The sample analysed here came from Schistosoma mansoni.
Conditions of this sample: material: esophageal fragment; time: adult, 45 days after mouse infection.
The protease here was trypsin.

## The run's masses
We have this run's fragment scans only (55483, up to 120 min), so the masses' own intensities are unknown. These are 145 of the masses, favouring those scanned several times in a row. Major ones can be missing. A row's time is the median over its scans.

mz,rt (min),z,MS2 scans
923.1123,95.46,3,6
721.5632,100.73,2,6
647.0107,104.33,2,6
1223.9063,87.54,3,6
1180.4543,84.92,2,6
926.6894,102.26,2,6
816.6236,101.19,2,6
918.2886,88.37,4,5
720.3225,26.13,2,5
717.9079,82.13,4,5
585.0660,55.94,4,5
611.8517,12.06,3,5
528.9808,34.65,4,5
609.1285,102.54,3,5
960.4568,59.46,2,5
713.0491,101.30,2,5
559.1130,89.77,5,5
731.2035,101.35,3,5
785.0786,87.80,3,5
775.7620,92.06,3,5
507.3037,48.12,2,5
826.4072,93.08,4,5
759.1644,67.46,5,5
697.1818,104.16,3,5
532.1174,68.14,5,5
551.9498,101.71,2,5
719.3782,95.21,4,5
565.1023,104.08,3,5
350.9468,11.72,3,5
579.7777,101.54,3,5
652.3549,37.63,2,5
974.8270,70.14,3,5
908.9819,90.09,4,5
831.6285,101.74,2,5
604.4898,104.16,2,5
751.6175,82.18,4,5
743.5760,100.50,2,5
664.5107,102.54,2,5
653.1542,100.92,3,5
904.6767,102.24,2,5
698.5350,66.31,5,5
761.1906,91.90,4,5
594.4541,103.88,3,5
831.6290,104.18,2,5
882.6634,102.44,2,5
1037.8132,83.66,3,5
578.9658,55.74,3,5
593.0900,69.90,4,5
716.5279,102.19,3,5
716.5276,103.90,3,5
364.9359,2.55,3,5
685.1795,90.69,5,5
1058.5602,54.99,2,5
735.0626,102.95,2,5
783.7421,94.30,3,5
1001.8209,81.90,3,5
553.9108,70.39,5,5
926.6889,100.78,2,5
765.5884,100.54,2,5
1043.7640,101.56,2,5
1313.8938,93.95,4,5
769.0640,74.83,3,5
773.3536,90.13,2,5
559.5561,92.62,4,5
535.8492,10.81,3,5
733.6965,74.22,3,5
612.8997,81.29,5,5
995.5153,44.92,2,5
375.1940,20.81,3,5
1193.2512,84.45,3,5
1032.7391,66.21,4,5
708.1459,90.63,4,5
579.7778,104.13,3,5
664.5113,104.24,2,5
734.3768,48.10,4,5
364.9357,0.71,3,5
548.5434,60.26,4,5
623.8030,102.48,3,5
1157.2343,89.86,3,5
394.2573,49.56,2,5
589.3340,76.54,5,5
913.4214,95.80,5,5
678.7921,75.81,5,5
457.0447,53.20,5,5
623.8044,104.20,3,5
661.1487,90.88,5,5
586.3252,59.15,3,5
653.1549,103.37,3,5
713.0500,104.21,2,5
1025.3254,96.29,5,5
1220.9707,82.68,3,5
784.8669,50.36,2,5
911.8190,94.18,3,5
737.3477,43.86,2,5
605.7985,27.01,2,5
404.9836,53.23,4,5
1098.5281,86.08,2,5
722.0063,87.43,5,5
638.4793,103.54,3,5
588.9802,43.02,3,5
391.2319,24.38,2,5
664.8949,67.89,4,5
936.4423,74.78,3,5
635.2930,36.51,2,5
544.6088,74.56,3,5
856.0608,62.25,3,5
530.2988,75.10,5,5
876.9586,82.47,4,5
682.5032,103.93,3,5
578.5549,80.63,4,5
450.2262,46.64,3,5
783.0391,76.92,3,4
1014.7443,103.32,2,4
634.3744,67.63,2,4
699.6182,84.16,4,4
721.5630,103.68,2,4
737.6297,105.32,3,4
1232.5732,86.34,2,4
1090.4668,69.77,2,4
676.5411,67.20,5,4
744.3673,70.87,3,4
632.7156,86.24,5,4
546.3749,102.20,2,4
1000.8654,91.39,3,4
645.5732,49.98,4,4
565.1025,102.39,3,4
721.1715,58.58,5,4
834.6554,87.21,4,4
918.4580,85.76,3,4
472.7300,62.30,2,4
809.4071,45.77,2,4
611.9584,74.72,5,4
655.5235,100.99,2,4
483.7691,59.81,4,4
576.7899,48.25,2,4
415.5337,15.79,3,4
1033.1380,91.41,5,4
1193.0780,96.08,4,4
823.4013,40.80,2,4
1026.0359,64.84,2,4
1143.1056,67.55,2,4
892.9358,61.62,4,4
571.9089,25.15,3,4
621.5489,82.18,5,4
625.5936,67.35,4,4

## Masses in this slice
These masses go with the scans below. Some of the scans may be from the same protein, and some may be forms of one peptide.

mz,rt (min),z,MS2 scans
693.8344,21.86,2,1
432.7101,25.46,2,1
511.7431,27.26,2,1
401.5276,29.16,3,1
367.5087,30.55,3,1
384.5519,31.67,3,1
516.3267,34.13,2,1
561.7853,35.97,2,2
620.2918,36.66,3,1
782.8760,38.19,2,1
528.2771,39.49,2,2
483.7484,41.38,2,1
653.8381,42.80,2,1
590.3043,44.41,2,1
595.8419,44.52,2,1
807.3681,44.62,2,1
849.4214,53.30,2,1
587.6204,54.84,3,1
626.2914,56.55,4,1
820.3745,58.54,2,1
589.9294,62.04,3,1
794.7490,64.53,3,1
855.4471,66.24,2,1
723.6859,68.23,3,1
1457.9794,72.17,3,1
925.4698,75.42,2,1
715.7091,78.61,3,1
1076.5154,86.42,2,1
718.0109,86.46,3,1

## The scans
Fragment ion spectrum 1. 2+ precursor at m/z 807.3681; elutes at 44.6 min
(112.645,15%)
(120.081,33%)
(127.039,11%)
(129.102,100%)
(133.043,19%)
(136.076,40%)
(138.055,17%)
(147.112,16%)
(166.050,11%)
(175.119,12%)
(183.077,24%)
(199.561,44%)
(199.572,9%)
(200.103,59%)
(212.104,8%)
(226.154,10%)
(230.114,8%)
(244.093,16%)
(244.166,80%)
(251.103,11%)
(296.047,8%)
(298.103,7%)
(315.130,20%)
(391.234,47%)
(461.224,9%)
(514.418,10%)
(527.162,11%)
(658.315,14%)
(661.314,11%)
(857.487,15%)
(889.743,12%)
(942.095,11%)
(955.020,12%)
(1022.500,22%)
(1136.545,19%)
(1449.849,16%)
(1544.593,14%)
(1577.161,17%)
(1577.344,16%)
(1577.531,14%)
Peak annotations: 147.112 y1+ +K, 244.166 y2+ +P, 391.234 y3+ +F, 1022.500 y8+, 1136.545 y9+ +N, 200.103 b2+ +AQ, 315.130 b3+ +D, 129.102 y1-H2O+, 226.154 y2-H2O+, 183.077 b2-NH3+, 298.103 b3-NH3+, 212.104 internal-QT-H2O, 230.114 internal-QT, 244.093 internal-QD, 120.081 immonium F, 133.043 immonium C(cam), 136.076 immonium Y
Best match: AQDYNC(cam)QTIEFPK (99%)
Protein: Putative glutamate receptor, kainate (A0A3Q0KPB7)

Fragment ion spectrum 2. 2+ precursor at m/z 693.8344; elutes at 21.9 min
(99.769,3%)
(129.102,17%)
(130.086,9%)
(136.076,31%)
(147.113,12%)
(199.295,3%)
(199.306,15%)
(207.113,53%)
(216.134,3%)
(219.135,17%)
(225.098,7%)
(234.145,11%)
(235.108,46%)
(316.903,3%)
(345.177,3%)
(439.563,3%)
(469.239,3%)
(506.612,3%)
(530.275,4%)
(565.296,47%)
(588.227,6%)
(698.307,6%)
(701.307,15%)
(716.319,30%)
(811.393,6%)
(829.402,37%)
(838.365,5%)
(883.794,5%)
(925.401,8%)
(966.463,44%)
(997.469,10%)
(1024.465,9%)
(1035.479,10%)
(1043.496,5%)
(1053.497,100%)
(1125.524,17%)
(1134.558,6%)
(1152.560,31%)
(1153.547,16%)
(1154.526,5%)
Peak annotations: 147.113 y1+ +K, 966.463 y8+, 1053.497 y9+ +S, 1152.560 y10+ +V, 235.108 b2+ +FS, 698.307 b7+, 129.102 y1-H2O+, 130.086 y1-NH3+, 1035.479 y9-H2O+, 1134.558 y10-H2O+, 207.113 a2+, 136.076 immonium Y
Best match: FSVSYGGYLHEK (55%); alternatively another sequence or form (45%)
Protein: Copine, putative (A0A3Q0KS66), if the peptide is right

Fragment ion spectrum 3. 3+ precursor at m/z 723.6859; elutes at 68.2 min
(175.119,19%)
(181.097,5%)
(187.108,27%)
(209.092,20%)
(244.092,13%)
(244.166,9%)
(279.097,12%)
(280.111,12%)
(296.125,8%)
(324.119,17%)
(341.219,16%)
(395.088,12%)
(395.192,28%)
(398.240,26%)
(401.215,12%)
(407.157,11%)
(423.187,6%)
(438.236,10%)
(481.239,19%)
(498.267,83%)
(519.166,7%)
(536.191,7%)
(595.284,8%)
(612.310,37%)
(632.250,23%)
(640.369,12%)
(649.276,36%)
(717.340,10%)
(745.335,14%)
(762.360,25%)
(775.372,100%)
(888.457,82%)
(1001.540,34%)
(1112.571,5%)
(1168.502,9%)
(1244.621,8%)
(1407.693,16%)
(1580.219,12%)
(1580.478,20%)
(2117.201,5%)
Peak annotations: 175.119 y1+ +R, 401.215 y3+ +PE, 498.267 y4+ +P, 612.310 y5+ +N, 775.372 y6+ +Y, 888.457 y7+ +L, 1001.540 y8+ +L, 1244.621 y10+ +DQ, 1407.693 y11+ +Y, 536.191 b5+, 649.276 b6+ +I, 762.360 b7+ +I, 1168.502 b10+ +YDQ, 481.239 y4-NH3+, 595.284 y5-NH3+, 1112.571 y9-NH3+, 519.166 b5-NH3+, 632.250 b6-NH3+, 745.335 b7-NH3+, 280.111 a2+, 244.092 internal-DQ, 279.097 internal-YD, 341.219 internal-NII, 398.240 internal-GNII, 407.157 internal-YDQ
Best match: C(cam)FGGNIIYDQLLYNPPER (99%)
Protein: 1,4-alpha-glucan branching enzyme (A0A3Q0KJC9)

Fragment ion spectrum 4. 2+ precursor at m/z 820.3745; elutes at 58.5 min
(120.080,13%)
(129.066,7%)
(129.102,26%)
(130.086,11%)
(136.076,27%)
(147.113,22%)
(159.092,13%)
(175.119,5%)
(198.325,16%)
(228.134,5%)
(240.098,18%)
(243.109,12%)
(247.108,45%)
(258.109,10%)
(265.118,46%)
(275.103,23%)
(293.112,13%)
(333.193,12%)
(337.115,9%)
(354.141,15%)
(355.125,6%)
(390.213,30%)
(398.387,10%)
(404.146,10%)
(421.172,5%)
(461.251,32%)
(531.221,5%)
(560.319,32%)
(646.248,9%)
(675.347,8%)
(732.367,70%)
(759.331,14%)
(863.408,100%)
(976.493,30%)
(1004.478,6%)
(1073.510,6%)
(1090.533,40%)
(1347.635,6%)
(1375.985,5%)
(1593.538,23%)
Peak annotations: 147.113 y1+ +K, 333.193 y2+ +W, 390.213 y3+ +G, 461.251 y4+ +A, 560.319 y5+ +V, 675.347 y6+ +D, 732.367 y7+ +G, 863.408 y8+ +M, 976.493 y9+ +L, 1090.533 y10+ +N, 1347.635 y12+ +EQ, 293.112 b2+ +EY, 129.102 y1-H2O+, 130.086 y1-NH3+, 1073.510 y10-NH3+, 275.103 b2-H2O+, 404.146 b3-H2O+, 646.248 b5-H2O+, 759.331 b6-H2O+, 265.118 a2+, 129.066 internal-AG, 228.134 internal-NL, 240.098 internal-EQ-H2O, 243.109 internal-QN, 258.109 internal-EQ, 421.172 internal-YEQ, 136.076 immonium Y, 159.092 immonium W
Best match: EYEQNLMGDVAGWK (99%)
Protein: NADH dehydrogenase [ubiquinone] 1 alpha subcomplex subunit 13 (G4LXG8)

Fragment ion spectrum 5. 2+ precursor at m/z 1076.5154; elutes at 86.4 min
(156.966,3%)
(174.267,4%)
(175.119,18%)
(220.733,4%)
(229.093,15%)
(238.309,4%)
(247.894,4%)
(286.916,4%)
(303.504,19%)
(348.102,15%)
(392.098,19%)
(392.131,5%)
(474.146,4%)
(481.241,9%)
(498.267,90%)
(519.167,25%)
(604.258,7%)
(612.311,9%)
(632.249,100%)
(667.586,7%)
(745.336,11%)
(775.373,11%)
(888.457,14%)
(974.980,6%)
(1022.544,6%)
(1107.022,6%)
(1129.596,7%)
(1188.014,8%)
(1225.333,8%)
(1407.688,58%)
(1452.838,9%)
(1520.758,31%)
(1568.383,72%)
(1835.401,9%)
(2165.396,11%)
Against scan 3, this peptide measures about 17.02 Da lighter. The peaks in common include that scan's y1+, y4+, y5+, y6+, y7+ and y11+. Moved by the same mass: that scan's b5+ to 519.167, b6+ to 632.249, b7+ to 745.336.
Peak annotations: 175.119 y1+ +R, 498.267 y4+ +PPE, 612.311 y5+ +N, 775.373 y6+ +Y, 888.457 y7+ +L, 1129.596 y9+ +QL, 1407.688 y11+ +YD, 348.102 b3+ +C(pyrocam)FG, 519.167 b5+ +GN, 632.249 b6+ +I, 745.336 b7+ +I, 481.241 y4-NH3+, 604.258 a6+, 229.093 internal-GGN
Best match: C(pyrocam)FGGNIIYDQLLYNPPER (70%); alternatively another sequence or form (30%)
Protein: 1,4-alpha-glucan branching enzyme (A0A3Q0KJC9), if the peptide is right

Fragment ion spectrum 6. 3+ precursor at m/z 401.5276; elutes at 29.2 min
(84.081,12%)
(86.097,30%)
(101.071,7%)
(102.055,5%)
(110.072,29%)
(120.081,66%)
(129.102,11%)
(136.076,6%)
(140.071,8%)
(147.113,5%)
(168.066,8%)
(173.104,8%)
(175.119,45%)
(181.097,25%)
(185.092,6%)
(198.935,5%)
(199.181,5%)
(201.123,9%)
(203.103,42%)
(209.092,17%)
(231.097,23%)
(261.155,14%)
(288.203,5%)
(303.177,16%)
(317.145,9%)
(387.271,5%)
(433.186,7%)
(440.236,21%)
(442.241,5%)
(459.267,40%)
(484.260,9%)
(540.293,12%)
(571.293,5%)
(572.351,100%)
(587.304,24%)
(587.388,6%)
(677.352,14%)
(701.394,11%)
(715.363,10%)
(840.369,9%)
Peak annotations: 175.119 y1+ +R, 303.177 y2+ +Q, 440.236 y3+ +H, 587.304 y4+ +F, 715.363 y5+ +Q, 209.092 b2-H2O+, 102.055 a1+, 101.071 immonium Q, 110.072 immonium H, 120.081 immonium F
Best match: EPFNQFHQR (99%)
Protein: 26S proteasome regulatory subunit RPN3 (G4LV41)

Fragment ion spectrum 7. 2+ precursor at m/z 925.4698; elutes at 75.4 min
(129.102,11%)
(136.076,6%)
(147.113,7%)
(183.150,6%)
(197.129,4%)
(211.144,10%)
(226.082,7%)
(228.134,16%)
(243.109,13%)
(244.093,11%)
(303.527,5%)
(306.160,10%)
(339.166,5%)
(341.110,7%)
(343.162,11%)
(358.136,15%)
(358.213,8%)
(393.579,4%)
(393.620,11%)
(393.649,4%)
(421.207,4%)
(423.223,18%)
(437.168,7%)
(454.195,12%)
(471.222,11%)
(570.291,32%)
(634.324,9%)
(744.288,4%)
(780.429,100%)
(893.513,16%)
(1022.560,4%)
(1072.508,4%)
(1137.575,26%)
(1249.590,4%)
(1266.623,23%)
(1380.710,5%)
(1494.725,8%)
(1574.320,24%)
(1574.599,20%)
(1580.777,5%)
Peak annotations: 147.113 y1+ +K, 423.223 y3+ +FE, 570.291 y4+ +F, 780.429 y6+ +PL, 893.513 y7+ +L, 1022.560 y8+ +E, 1137.575 y9+ +D, 1266.623 y10+ +E, 1494.725 y12+ +DI, 228.134 b2+ +IN, 471.222 b4+ +QD, 129.102 y1-H2O+, 1249.590 y10-NH3+, 339.166 b3-NH3+, 454.195 b4-NH3+, 183.150 internal-LP-CO, 211.144 internal-LP, 243.109 internal-NQ, 244.093 internal-QD, 358.136 internal-NQD, 358.213 internal-PLF, 634.324 internal-PLFFE
Best match: INQDIEDELPLFFEK (90%)
Protein: START domain-containing protein (A0A3Q0KTZ3)

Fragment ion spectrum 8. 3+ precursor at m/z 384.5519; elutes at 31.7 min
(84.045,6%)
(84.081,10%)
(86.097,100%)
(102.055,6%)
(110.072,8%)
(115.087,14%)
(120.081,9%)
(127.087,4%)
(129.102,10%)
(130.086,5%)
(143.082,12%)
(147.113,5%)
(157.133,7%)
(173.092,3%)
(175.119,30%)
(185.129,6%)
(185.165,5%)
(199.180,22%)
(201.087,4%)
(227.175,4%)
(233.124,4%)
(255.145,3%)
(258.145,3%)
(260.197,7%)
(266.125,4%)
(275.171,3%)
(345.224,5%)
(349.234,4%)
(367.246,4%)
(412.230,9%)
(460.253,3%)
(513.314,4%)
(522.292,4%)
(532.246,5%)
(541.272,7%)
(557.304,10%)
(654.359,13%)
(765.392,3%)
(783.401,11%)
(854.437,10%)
Peak annotations: 147.113 y1+ +K, 275.171 y2+ +Q, 412.230 y3+ +H, 541.272 y4+ +E, 654.359 y5+ +L, 783.401 y6+ +E, 854.437 y7+ +A, 227.175 b2+ +LL, 129.102 y1-H2O+, 130.086 y1-NH3+, 258.145 y2-NH3+, 765.392 y6-H2O+, 199.180 a2+, 115.087 internal-AA-CO, 143.082 internal-AA, 157.133 internal-LA-CO, 173.092 internal-AE-CO, 185.129 internal-LA, 201.087 internal-AE, 266.125 internal-HQ, 84.045 immonium E-H2O, 84.081 immonium K-NH3, 86.097 immonium L/I, 102.055 immonium E, 110.072 immonium H
Best match: LLAAELEHQK (99%)
Protein: Presequence protease, mitochondrial (A0A3Q0KP01)

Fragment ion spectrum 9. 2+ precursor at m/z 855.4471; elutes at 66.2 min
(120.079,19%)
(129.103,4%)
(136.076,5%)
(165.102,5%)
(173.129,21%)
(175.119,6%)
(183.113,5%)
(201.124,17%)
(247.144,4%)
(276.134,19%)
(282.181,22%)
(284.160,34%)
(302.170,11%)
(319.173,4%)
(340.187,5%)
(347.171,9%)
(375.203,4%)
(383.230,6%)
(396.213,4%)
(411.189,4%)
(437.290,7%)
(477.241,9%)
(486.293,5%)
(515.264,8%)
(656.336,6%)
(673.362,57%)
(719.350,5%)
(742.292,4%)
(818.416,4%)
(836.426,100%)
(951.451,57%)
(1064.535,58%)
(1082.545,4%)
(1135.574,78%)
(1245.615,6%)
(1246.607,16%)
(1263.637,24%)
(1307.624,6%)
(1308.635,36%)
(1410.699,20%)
Peak annotations: 175.119 y1+ +R, 319.173 y3+ +GS, 477.241 y5+ +SA, 673.362 y7+ +PV, 836.426 y8+ +Y, 951.451 y9+ +D, 1064.535 y10+ +L, 1135.574 y11+ +A, 1263.637 y12+ +Q, 1410.699 y13+ +F, 201.124 b2+ +LS, 656.336 y7-NH3+, 818.416 y8-H2O+, 1245.615 y12-H2O+, 1246.607 y12-NH3+, 183.113 b2-H2O+, 282.181 b3-H2O+, 173.129 a2+, 247.144 internal-VF, 276.134 internal-FQ, 284.160 internal-PVS, 347.171 internal-FQA, 375.203 internal-VFQ, 120.079 immonium F, 136.076 immonium Y
Best match: LSVFQALDYPVSAGSR (99%)
Protein: Presequence protease, mitochondrial (A0A3Q0KP01)

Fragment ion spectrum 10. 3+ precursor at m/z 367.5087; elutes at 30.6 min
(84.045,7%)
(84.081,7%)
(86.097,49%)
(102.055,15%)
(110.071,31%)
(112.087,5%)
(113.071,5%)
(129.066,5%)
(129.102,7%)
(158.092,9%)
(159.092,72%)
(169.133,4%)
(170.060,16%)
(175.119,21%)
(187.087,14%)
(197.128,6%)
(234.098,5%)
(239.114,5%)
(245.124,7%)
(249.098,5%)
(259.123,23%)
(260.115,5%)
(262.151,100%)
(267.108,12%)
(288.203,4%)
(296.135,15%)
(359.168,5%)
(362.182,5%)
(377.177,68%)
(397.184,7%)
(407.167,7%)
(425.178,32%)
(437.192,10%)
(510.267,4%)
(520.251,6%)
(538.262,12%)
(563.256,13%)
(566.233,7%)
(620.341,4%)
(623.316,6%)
Peak annotations: 175.119 y1+ +R, 262.151 y2+ +S, 377.177 y3+ +D, 563.256 y4+ +W, 296.135 b3+ +GTH, 425.178 b4+ +E, 538.262 b5+ +L, 158.092 y1-NH3+, 245.124 y2-NH3+, 359.168 y3-H2O+, 407.167 b4-H2O+, 520.251 b5-H2O+, 397.184 a4+, 510.267 a5+, 239.114 internal-TH, 249.098 internal-HE-H2O, 267.108 internal-HE, 84.045 immonium E-H2O, 86.097 immonium L/I, 102.055 immonium E, 110.071 immonium H, 112.087 immonium R-NH3, 159.092 immonium W
Best match: GTHELWDSR (99%)
Protein: 1,4-alpha-glucan branching enzyme (A0A3Q0KJC9)

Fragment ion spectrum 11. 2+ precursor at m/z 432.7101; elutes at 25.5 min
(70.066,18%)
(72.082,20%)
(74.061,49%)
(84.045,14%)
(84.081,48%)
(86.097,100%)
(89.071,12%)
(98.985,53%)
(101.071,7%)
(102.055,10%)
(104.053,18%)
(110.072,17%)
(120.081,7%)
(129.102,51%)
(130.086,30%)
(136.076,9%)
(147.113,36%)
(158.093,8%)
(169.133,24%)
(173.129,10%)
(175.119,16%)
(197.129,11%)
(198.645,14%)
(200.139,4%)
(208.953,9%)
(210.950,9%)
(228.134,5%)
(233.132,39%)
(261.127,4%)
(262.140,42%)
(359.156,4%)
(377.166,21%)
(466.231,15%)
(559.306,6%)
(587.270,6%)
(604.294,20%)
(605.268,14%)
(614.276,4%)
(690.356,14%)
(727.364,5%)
Peak annotations: 147.113 y1+ +K, 262.140 y2+ +D, 377.166 y3+ +D, 604.294 y5+ +NI, 261.127 b2+ +M(ox)I, 129.102 y1-H2O+, 130.086 y1-NH3+, 359.156 y3-H2O+, 587.270 y5-NH3+, 197.129 b2-CH4SO+, 233.132 a2+, 84.081 immonium K-NH3, 86.097 immonium L/I, 104.053 immonium M
Best match: M(ox)INIDDK (99%)
Protein: Putative rab-2,4,14 (G4VRU0)

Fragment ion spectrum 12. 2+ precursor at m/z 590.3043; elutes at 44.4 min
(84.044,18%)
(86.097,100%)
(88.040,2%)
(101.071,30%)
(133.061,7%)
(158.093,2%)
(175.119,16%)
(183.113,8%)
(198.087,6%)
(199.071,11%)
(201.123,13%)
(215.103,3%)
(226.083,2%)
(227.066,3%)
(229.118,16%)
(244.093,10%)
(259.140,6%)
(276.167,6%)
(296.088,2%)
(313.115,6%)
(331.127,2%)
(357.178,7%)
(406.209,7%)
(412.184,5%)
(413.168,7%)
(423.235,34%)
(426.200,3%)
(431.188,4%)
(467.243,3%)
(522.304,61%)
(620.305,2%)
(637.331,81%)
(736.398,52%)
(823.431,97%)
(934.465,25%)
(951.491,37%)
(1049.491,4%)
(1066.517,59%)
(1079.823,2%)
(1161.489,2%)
Peak annotations: 175.119 y1+ +R, 276.167 y2+ +T, 423.235 y3+ +F, 522.304 y4+ +V, 637.331 y5+ +D, 736.398 y6+ +V, 823.431 y7+ +S, 951.491 y8+ +Q, 1066.517 y9+ +D, 229.118 b2+ +ID, 357.178 b3+ +Q, 158.093 y1-NH3+, 259.140 y2-NH3+, 406.209 y3-NH3+, 620.305 y5-NH3+, 934.465 y8-NH3+, 467.243 y8-H2O++, 1049.491 y9-NH3+, 426.200 b4-H2O+, 201.123 a2+, 215.103 internal-VD, 244.093 internal-DQ, 313.115 internal-DQS-H2O, 331.127 internal-DQS, 84.044 immonium Q-NH3, 86.097 immonium L/I, 88.040 immonium D, 101.071 immonium Q
Best match: IDQSVDVFTR (99%)
Protein: 1,4-alpha-glucan branching enzyme (A0A3Q0KJC9)

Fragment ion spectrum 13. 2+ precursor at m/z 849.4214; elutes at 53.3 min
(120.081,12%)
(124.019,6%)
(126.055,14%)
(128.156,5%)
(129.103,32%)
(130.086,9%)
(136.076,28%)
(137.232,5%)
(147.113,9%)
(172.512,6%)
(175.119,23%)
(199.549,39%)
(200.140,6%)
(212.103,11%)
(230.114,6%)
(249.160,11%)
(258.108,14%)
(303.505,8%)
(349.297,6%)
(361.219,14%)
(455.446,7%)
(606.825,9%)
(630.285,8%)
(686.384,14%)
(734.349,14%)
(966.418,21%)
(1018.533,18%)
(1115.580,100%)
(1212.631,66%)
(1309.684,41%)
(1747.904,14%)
Peak annotations: 175.119 y1+ +R, 361.219 y3+ +VS, 686.384 y6+ +PID, 1018.533 y10+, 1115.580 y11+ +P, 1212.631 y12+ +P, 606.825 y12++, 1309.684 y13+ +P, 258.108 b2+ +QE, 230.114 a2+, 212.103 internal-PGG, 120.081 immonium F
Best match: QEMPPPGGFAPIDVSR (99%)
Protein: NADH dehydrogenase [ubiquinone] 1 alpha subcomplex subunit 13 (G4LXG8)

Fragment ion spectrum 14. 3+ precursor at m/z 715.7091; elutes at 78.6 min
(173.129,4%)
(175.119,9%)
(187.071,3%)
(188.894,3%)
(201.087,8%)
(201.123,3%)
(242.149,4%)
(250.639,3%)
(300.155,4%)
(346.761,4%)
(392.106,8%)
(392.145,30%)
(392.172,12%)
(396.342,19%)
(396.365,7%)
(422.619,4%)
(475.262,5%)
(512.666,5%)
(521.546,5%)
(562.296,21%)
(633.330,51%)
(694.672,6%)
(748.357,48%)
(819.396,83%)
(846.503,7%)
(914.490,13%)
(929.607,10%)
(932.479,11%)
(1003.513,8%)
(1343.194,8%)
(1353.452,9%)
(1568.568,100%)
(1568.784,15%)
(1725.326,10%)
Peak annotations: 175.119 y1+ +R, 475.262 y4+ +TQA, 562.296 y5+ +S, 633.330 y6+ +A, 748.357 y7+ +D, 819.396 y8+ +A, 932.479 y9+ +I, 1003.513 y10+ +A, 914.490 b10+, 173.129 internal-SL-CO, 187.071 internal-AD, 201.087 internal-EA, 201.123 internal-SL, 242.149 internal-GLA, 300.155 internal-AVE
Best match: TGSLNSIGLAVEAIADASTQAR (90%)
Protein: SEC7 domain-containing protein (A0A5K4FAP8)

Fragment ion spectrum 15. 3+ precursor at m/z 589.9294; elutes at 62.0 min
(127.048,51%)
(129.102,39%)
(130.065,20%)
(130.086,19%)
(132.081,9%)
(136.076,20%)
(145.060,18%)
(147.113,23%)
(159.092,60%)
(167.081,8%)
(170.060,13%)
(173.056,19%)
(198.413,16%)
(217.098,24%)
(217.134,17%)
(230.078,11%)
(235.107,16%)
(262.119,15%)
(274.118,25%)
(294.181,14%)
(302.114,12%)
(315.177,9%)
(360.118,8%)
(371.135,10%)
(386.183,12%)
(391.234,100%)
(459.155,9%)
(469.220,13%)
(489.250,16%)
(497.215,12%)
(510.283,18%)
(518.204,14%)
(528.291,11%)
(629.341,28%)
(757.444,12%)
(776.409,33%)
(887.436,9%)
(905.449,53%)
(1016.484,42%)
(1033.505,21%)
Peak annotations: 147.113 y1+ +K, 294.181 y2+ +F, 391.234 y3+ +P, 528.291 y4+ +H, 629.341 y5+ +T, 315.177 y5++, 776.409 y6+ +F, 905.449 y7+ +E, 1033.505 y8+ +Q, 173.056 b2+ +GD, 129.102 y1-H2O+, 130.086 y1-NH3+, 510.283 y4-H2O+, 887.436 y7-H2O+, 1016.484 y8-NH3+, 302.114 b3-H2O+, 145.060 a2+, 230.078 internal-ND, 262.119 internal-FN, 386.183 internal-FTH, 159.092 immonium W
Best match: GDFNDWQEFTHPFK (99%)
Protein: 1,4-alpha-glucan branching enzyme (A0A3Q0KJC9)

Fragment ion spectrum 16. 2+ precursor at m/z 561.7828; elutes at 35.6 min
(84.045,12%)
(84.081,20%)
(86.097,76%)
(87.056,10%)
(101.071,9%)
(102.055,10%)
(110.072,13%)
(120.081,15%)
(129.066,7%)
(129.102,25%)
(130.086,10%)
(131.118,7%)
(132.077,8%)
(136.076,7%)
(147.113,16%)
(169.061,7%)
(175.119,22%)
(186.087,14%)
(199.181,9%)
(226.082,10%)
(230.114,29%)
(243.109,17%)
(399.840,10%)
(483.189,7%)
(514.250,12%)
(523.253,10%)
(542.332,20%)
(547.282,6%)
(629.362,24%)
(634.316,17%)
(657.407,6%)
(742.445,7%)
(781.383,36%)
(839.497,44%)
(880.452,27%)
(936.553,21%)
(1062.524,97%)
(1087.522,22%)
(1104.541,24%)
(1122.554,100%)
Peak annotations: 175.119 y1+ +R, 547.282 y5+, 634.316 y6+ +S, 781.383 y7+ +F, 880.452 y8+ +V, 243.109 b2+ +NQ, 226.082 b2-NH3+, 87.056 a1+, 1122.554 p+, 84.045 immonium Q-NH3, 101.071 immonium Q, 120.081 immonium F
Best match: NQVFSVDASR (99%)
Protein: Presequence protease, mitochondrial (A0A3Q0KP01)

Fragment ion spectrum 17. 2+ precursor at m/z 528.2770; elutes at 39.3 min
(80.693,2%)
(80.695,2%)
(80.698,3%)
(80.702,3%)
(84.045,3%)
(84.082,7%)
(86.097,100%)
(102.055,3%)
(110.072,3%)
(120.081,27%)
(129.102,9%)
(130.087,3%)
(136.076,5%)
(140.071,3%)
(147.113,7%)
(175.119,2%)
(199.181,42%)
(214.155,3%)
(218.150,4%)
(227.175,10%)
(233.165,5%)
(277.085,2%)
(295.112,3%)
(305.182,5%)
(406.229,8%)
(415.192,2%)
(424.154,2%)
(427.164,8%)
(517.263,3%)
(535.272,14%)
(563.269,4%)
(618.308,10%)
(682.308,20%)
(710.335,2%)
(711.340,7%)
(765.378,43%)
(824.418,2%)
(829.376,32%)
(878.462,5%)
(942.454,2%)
Peak annotations: 147.113 y1+ +K, 218.150 y2+ +A, 305.182 y3+ +S, 406.229 y4+ +T, 535.272 y5+ +E, 682.308 y6+ +M(ox), 829.376 y7+ +F, 415.192 y7++, 942.454 y8+ +L, 227.175 b2+ +LL, 129.102 y1-H2O+, 130.087 y1-NH3+, 517.263 y5-H2O+, 618.308 y6-CH4SO+, 765.378 y7-CH4SO+, 878.462 y8-CH4SO+, 199.181 a2+, 277.085 internal-M(ox)E, 295.112 internal-FM(ox), 424.154 internal-FM(ox)E, 84.045 immonium E-H2O, 84.082 immonium K-NH3, 86.097 immonium L/I, 102.055 immonium E, 120.081 immonium F
Best match: LLFM(ox)ETSAK (50%); alternatively LIFM(ox)ETSAK (50%)
Mass alone cannot separate the I and L versions.
Protein: Putative rab-2,4,14 (G4VRU0)

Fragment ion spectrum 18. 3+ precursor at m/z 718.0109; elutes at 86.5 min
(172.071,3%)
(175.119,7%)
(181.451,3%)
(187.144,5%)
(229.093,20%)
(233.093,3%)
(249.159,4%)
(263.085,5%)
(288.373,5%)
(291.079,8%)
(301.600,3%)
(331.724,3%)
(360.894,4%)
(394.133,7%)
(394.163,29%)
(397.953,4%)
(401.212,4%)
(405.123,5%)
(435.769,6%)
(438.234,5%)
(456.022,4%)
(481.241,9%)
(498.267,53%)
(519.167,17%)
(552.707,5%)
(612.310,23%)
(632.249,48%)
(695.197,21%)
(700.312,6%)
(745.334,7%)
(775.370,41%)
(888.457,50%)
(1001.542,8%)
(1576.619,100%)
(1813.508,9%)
Relative to scan 3, this peptide measures about 17.02 Da lighter. Recurring here: that scan's y1+, y3+, y4+, y5+, y6+, y7+ and y8+. Moved by the same mass: scan 3's b5+ to 519.167, b6+ to 632.249, b7+ to 745.334.
Peak annotations: 175.119 y1+ +R, 401.212 y3+ +PE, 498.267 y4+ +P, 612.310 y5+ +N, 775.370 y6+ +Y, 888.457 y7+ +L, 1001.542 y8+ +L, 291.079 b2+ +C(pyrocam)F, 405.123 b4+ +GG, 519.167 b5+ +N, 632.249 b6+ +I, 745.334 b7+ +I, 481.241 y4-NH3+, 263.085 a2+, 172.071 internal-GN, 229.093 internal-GGN
Best match: C(pyrocam)FGGNIIYDQLLYNPPER (75%); alternatively another sequence or form (25%)
Protein: 1,4-alpha-glucan branching enzyme (A0A3Q0KJC9), if the peptide is right

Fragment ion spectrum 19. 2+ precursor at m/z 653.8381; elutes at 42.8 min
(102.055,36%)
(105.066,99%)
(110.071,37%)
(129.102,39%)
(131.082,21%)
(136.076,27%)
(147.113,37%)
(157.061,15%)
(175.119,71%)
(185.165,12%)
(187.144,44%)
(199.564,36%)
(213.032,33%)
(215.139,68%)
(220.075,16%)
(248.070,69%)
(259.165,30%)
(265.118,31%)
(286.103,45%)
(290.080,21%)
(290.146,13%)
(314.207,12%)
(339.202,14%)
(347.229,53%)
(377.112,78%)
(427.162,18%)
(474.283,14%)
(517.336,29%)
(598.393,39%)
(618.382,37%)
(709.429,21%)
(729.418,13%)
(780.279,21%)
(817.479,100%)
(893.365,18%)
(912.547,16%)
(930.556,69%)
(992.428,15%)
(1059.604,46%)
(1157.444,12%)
Peak annotations: 147.113 y1+ +K, 347.229 y3+ +SL, 517.336 y5+ +GI, 618.382 y6+ +T, 817.479 y8+ +AQ, 930.556 y9+ +L, 1059.604 y10+ +E, 248.070 b2+ +SC(cam), 377.112 b3+ +E, 129.102 y1-H2O+, 729.418 y7-NH3+, 912.547 y9-H2O+, 220.075 a2+, 314.207 internal-ISL, 102.055 immonium E
Best match: SC(cam)ELAQTGISLK (99%)
Protein: Golgin subfamily A member 2 (A0A3Q0KLJ2)

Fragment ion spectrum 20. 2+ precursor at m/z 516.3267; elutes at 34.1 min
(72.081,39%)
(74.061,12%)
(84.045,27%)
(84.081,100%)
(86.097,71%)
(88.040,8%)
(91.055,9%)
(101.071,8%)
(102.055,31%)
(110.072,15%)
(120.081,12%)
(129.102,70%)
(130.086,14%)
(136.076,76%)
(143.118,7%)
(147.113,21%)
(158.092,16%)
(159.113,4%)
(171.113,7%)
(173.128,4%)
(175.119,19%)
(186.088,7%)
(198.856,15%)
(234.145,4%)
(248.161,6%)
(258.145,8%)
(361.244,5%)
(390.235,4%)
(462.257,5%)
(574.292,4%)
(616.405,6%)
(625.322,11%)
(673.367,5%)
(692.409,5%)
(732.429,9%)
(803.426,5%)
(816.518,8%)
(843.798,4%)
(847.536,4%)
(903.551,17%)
Peak annotations: 147.113 y1+ +K, 248.161 y2+ +T, 361.244 y3+ +L, 616.405 y6+ +VGV, 816.518 y8+ +SI, 903.551 y9+ +S, 129.102 y1-H2O+, 130.086 y1-NH3+, 72.081 immonium V, 74.061 immonium T, 84.081 immonium K-NH3, 86.097 immonium L/I
Best match: KSSIVGVLTK (99%)
Protein: Putative peptide chain release factor (G4VBH6)

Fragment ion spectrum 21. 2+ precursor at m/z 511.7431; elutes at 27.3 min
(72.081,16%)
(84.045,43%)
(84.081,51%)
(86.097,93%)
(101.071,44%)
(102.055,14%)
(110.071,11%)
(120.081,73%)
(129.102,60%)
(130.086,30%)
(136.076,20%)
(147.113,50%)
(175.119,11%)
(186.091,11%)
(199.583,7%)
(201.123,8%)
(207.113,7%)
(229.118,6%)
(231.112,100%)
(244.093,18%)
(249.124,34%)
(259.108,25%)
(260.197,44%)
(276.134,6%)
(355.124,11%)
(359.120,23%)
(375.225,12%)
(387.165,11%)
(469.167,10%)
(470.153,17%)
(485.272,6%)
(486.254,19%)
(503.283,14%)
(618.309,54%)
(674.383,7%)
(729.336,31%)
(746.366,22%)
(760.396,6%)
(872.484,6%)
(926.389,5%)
Peak annotations: 147.113 y1+ +K, 260.197 y2+ +I, 375.225 y3+ +D, 503.283 y4+ +Q, 618.309 y5+ +D, 746.366 y6+ +Q, 129.102 y1-H2O+, 130.086 y1-NH3+, 485.272 y4-H2O+, 486.254 y4-NH3+, 729.336 y6-NH3+, 259.108 b2-H2O+, 387.165 b3-H2O+, 102.055 a1+, 249.124 a2+, 201.123 internal-DI-CO, 229.118 internal-DI, 244.093 internal-QD, 276.134 internal-FQ, 359.120 internal-DQD, 84.045 immonium E-H2O, 84.081 immonium K-NH3, 86.097 immonium L/I, 101.071 immonium Q, 120.081 immonium F
Best match: EFQDQDIK (99%)
Protein: Presequence protease, mitochondrial (A0A3Q0KP01)

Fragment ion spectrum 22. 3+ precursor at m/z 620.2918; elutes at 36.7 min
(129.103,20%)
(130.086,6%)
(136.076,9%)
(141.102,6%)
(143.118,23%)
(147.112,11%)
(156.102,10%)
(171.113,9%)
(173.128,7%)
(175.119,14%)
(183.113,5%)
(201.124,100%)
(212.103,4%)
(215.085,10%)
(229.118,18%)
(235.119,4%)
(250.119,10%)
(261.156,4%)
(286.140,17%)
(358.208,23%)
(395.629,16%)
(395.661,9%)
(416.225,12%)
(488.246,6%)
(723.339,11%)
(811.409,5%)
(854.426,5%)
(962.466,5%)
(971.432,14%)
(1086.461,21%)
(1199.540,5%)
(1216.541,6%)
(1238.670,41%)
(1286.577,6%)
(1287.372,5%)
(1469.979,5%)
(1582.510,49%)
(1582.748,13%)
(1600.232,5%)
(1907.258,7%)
Peak annotations: 147.112 y1+ +K, 261.156 y2+ +N, 358.208 y3+ +P, 811.409 y7+, 971.432 y8+ +C(cam), 1086.461 y9+ +D, 1199.540 y10+ +L, 1286.577 y11+ +S, 229.118 b2+ +DI, 286.140 b3+ +G, 129.103 y1-H2O+, 130.086 y1-NH3+, 201.124 a2+, 143.118 internal-IG-CO, 171.113 internal-IG, 212.103 internal-PN, 235.119 internal-HP
Best match: DIGISSSLDC(cam)QSTHPNK (99%)
Protein: SEC7 domain-containing protein (A0A5K4FAP8)

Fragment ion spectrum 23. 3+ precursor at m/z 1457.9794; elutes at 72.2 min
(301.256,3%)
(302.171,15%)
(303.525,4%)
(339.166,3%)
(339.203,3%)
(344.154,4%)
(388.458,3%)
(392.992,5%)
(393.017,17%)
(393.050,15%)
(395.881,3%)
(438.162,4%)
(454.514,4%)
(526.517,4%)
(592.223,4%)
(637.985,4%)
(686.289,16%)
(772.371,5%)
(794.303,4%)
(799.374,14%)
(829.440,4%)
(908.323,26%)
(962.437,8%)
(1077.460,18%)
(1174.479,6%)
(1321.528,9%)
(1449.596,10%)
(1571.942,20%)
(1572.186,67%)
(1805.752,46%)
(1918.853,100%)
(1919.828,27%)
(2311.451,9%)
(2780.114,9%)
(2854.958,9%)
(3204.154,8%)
Peak annotations: no ion series assigned
Best match: unassigned

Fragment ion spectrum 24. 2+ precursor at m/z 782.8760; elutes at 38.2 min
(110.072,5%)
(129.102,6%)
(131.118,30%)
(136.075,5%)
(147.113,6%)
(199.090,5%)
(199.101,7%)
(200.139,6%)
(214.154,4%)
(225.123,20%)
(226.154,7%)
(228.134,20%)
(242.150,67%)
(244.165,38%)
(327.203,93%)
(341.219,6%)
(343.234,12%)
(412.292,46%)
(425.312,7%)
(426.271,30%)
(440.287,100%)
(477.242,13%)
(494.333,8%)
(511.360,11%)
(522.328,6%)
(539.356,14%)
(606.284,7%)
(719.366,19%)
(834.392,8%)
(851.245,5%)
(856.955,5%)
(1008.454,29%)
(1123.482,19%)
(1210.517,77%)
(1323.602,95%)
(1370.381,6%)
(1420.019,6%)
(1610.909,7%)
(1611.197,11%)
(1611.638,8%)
Peak annotations: 477.242 y4+, 606.284 y5+ +E, 719.366 y6+ +I, 834.392 y7+ +D, 1008.454 y9+ +SS, 1123.482 y10+ +D, 1210.517 y11+ +S, 1323.602 y12+ +I, 242.150 b2+ +LQ, 225.123 b2-NH3+, 214.154 a2+
Best match: LQISDSSDIENSTR (99%)
Protein: Putative peptide chain release factor (G4VBH6)

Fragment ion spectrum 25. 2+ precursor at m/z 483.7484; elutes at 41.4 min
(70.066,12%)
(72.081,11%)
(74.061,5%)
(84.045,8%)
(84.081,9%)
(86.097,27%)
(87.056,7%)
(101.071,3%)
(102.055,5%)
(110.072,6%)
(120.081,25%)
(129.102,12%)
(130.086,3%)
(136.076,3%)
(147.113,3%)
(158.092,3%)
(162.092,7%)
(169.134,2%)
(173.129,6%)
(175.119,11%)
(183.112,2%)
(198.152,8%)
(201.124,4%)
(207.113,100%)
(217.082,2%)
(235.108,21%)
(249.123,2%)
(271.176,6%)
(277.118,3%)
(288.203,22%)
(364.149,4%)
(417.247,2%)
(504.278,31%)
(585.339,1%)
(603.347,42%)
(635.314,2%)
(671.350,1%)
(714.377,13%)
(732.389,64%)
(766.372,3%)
Peak annotations: 175.119 y1+ +R, 288.203 y2+ +L, 417.247 y3+ +E, 504.278 y4+ +S, 603.347 y5+ +V, 732.389 y6+ +E, 235.108 b2+ +SF, 364.149 b3+ +E, 158.092 y1-NH3+, 271.176 y2-NH3+, 585.339 y5-H2O+, 714.377 y6-H2O+, 207.113 a2+, 217.082 internal-SE, 249.123 internal-FE-CO, 277.118 internal-FE, 72.081 immonium V, 84.045 immonium E-H2O, 86.097 immonium L/I, 102.055 immonium E, 120.081 immonium F
Best match: SFEVSELR (99%)
Protein: Presequence protease, mitochondrial (A0A3Q0KP01)

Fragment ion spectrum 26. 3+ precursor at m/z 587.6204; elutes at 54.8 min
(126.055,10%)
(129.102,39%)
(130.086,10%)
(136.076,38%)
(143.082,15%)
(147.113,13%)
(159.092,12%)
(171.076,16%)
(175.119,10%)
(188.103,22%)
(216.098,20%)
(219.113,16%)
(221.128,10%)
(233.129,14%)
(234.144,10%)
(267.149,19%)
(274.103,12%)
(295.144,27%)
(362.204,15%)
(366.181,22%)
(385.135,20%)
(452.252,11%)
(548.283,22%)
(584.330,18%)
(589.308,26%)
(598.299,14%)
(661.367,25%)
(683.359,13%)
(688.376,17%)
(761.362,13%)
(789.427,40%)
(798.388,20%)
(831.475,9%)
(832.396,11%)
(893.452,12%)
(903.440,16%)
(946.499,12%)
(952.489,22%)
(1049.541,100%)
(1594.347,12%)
Peak annotations: 147.113 y1+ +K, 452.252 y4+ +YAA, 589.308 y5+ +H, 688.376 y6+ +V, 789.427 y7+ +T, 952.489 y8+ +Y, 1049.541 y9+ +P, 216.098 b2+ +NT, 129.102 y1-H2O+, 130.086 y1-NH3+, 188.103 a2+, 143.082 internal-AA, 219.113 internal-FA, 267.149 internal-FF-CO, 295.144 internal-FF, 366.181 internal-FFA, 598.299 internal-PYTVH, 761.362 internal-PYTVHY, 136.076 immonium Y
Best match: NTFFAMPYTVHYAAK (99%)
Protein: Presequence protease, mitochondrial (A0A3Q0KP01)

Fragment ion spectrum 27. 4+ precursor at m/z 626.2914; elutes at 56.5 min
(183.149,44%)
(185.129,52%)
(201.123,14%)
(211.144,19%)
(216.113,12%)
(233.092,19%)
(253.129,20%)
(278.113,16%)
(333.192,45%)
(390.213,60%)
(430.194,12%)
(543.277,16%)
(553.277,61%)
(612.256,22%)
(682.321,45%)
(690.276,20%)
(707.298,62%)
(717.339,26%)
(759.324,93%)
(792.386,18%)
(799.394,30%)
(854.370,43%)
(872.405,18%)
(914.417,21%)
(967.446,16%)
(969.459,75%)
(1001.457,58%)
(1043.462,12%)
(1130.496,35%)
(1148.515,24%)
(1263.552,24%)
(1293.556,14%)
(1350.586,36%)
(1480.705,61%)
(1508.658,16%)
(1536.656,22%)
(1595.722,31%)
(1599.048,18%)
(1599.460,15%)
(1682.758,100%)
Peak annotations: 333.192 y2+ +WK, 390.213 y3+ +G, 553.277 y4+ +Y, 682.321 y5+ +E, 854.370 y7+ +GD, 967.446 y8+ +L, 1480.705 y12+, 1595.722 y13+ +D, 1682.758 y14+ +S, 278.113 b2+ +YN, 707.298 b6+, 1350.586 y11-NH3+, 690.276 b6-NH3+, 201.123 internal-LS, 430.194 internal-KEDG
Best match: YNKEDGLSDLDRELGDEYGWK (99%)
Protein: Transmembrane 9 superfamily member (A0A5K4F5T6)

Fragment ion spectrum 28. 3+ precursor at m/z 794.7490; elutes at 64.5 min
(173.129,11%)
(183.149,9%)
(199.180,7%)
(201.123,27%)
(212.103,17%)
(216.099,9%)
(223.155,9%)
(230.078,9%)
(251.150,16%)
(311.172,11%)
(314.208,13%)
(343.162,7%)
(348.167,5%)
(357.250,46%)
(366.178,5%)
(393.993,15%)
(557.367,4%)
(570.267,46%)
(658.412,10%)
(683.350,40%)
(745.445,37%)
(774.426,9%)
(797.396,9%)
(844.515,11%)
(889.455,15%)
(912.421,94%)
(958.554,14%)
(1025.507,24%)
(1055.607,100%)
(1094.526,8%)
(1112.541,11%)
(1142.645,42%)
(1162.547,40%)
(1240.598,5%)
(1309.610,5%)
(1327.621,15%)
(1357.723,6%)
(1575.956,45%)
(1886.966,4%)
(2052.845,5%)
Peak annotations: 357.250 y3+ +PIK, 557.367 y5+ +SL, 658.412 y6+ +T, 745.445 y7+ +S, 844.515 y8+ +V, 958.554 y9+ +N, 1055.607 y10+ +P, 1142.645 y11+ +S, 1357.723 y13+ +SQ, 251.150 b2+ +HL, 366.178 b3+ +D, 212.103 b4++ +G, 570.267 b5+ +F, 683.350 b6+ +L, 797.396 b7+ +N, 912.421 b8+ +D, 1025.507 b9+ +L, 1112.541 b10+ +S, 1240.598 b11+ +Q, 1327.621 b12+ +S, 348.167 b3-H2O+, 1094.526 b10-H2O+, 1309.610 b12-H2O+, 223.155 a2+, 173.129 internal-LS-CO, 201.123 internal-LS, 216.099 internal-SQ, 230.078 internal-ND, 311.172 internal-PNV, 343.162 internal-LND
Best match: HLDGFLNDLSQSPNVSTSLPIK (99%)
Protein: Presequence protease, mitochondrial (A0A3Q0KP01)

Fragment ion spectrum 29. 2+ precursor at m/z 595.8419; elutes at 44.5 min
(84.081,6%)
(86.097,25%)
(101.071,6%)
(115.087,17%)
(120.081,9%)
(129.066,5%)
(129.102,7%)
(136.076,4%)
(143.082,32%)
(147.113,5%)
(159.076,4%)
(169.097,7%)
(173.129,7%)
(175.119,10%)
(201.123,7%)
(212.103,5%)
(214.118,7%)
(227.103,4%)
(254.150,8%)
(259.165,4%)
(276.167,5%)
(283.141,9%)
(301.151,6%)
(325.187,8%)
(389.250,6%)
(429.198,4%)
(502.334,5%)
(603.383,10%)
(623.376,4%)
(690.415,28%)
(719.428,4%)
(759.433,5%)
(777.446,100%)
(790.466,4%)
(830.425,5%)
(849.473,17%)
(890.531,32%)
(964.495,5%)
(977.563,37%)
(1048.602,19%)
Peak annotations: 175.119 y1+ +R, 276.167 y2+ +T, 389.250 y3+ +L, 502.334 y4+ +L, 603.383 y5+ +T, 690.415 y6+ +S, 777.446 y7+ +S, 890.531 y8+ +L, 977.563 y9+ +S, 1048.602 y10+ +A, 143.082 b2+ +AA, 214.118 b3+ +A, 301.151 b4+ +S, 759.433 y7-H2O+, 283.141 b4-H2O+, 115.087 a2+, 159.076 internal-AS, 173.129 internal-SL-CO, 201.123 internal-SL, 86.097 immonium L/I
Best match: AAASLSSTLLTR (99%)
Protein: Presequence protease, mitochondrial (A0A3Q0KP01)

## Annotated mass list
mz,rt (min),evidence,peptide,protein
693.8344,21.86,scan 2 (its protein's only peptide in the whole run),FSVSYGGYLHEK (uncertain),"Copine, putative (A0A3Q0KS66), if the peptide is right (rests on one peptide)"
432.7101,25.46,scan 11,M(ox)INIDDK,"Putative rab-2,4,14 (G4VRU0)"
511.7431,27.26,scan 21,EFQDQDIK,"Presequence protease, mitochondrial (A0A3Q0KP01)"
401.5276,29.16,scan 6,EPFNQFHQR,26S proteasome regulatory subunit RPN3 (G4LV41)
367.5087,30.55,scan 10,GTHELWDSR,"1,4-alpha-glucan branching enzyme (A0A3Q0KJC9)"
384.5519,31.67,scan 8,LLAAELEHQK,"Presequence protease, mitochondrial (A0A3Q0KP01)"
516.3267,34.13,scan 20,KSSIVGVLTK,Putative peptide chain release factor (G4VBH6)
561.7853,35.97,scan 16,NQVFSVDASR,"Presequence protease, mitochondrial (A0A3Q0KP01)"
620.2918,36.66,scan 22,DIGISSSLDC(cam)QSTHPNK,SEC7 domain-containing protein (A0A5K4FAP8)
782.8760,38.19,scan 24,LQISDSSDIENSTR,Putative peptide chain release factor (G4VBH6)
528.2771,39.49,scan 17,LLFM(ox)ETSAK (I or L uncertain),"Putative rab-2,4,14 (G4VRU0)"
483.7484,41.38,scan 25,SFEVSELR,"Presequence protease, mitochondrial (A0A3Q0KP01)"
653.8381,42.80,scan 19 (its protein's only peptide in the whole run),SC(cam)ELAQTGISLK,Golgin subfamily A member 2 (A0A3Q0KLJ2) (rests on one peptide)
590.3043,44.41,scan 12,IDQSVDVFTR,"1,4-alpha-glucan branching enzyme (A0A3Q0KJC9)"
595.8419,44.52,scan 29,AAASLSSTLLTR,"Presequence protease, mitochondrial (A0A3Q0KP01)"
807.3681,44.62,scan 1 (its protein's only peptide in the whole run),AQDYNC(cam)QTIEFPK,"Putative glutamate receptor, kainate (A0A3Q0KPB7) (rests on one peptide)"
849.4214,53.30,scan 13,QEMPPPGGFAPIDVSR,NADH dehydrogenase [ubiquinone] 1 alpha subcomplex subunit 13 (G4LXG8)
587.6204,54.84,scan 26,NTFFAMPYTVHYAAK,"Presequence protease, mitochondrial (A0A3Q0KP01)"
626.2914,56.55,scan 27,YNKEDGLSDLDRELGDEYGWK,Transmembrane 9 superfamily member (A0A5K4F5T6)
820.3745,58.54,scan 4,EYEQNLMGDVAGWK,NADH dehydrogenase [ubiquinone] 1 alpha subcomplex subunit 13 (G4LXG8)
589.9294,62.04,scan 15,GDFNDWQEFTHPFK,"1,4-alpha-glucan branching enzyme (A0A3Q0KJC9)"
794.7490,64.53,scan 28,HLDGFLNDLSQSPNVSTSLPIK,"Presequence protease, mitochondrial (A0A3Q0KP01)"
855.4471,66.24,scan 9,LSVFQALDYPVSAGSR,"Presequence protease, mitochondrial (A0A3Q0KP01)"
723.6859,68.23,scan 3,C(cam)FGGNIIYDQLLYNPPER,"1,4-alpha-glucan branching enzyme (A0A3Q0KJC9)"
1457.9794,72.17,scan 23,unlabelled,-
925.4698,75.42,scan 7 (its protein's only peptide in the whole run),INQDIEDELPLFFEK,START domain-containing protein (A0A3Q0KTZ3) (rests on one peptide)
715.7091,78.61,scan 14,TGSLNSIGLAVEAIADASTQAR,SEC7 domain-containing protein (A0A5K4FAP8)
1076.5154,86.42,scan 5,C(pyrocam)FGGNIIYDQLLYNPPER (uncertain),"1,4-alpha-glucan branching enzyme (A0A3Q0KJC9), if the peptide is right"
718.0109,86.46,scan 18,C(pyrocam)FGGNIIYDQLLYNPPER (uncertain),"1,4-alpha-glucan branching enzyme (A0A3Q0KJC9), if the peptide is right"

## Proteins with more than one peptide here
- Scans 3, 10, 12 and 15: 4 peptides of 1,4-alpha-glucan branching enzyme (A0A3Q0KJC9). These scans cover residues 89-102, 152-169, 303-311 and 649-658 of its 684 residues. Scans 5 and 18 may belong here too.
- Scans 4 and 13: 2 peptides of NADH dehydrogenase [ubiquinone] 1 alpha subcomplex subunit 13 (G4LXG8). These scans cover residues 6-21 and 90-103 of its 148 residues.
- Scans 8, 9, 16, 21, 25, 26, 28 and 29: 8 peptides of Presequence protease, mitochondrial (A0A3Q0KP01). These scans cover residues 22-39, 700-711, 778-799, 813-827, 904-911, 915-930 and 949-958 of its 1012 residues.
- Scans 11 and 17: 2 peptides of Putative rab-2,4,14 (G4VRU0). These scans cover residues 47-53 and 143-151 of its 213 residues.
- Scans 14 and 22: 2 peptides of SEC7 domain-containing protein (A0A5K4FAP8). These scans cover residues 114-135 and 960-976 of its 2003 residues.
- Scans 20 and 24: 2 peptides of Putative peptide chain release factor (G4VBH6). These scans cover residues 44-53 and 259-272 of its 794 residues.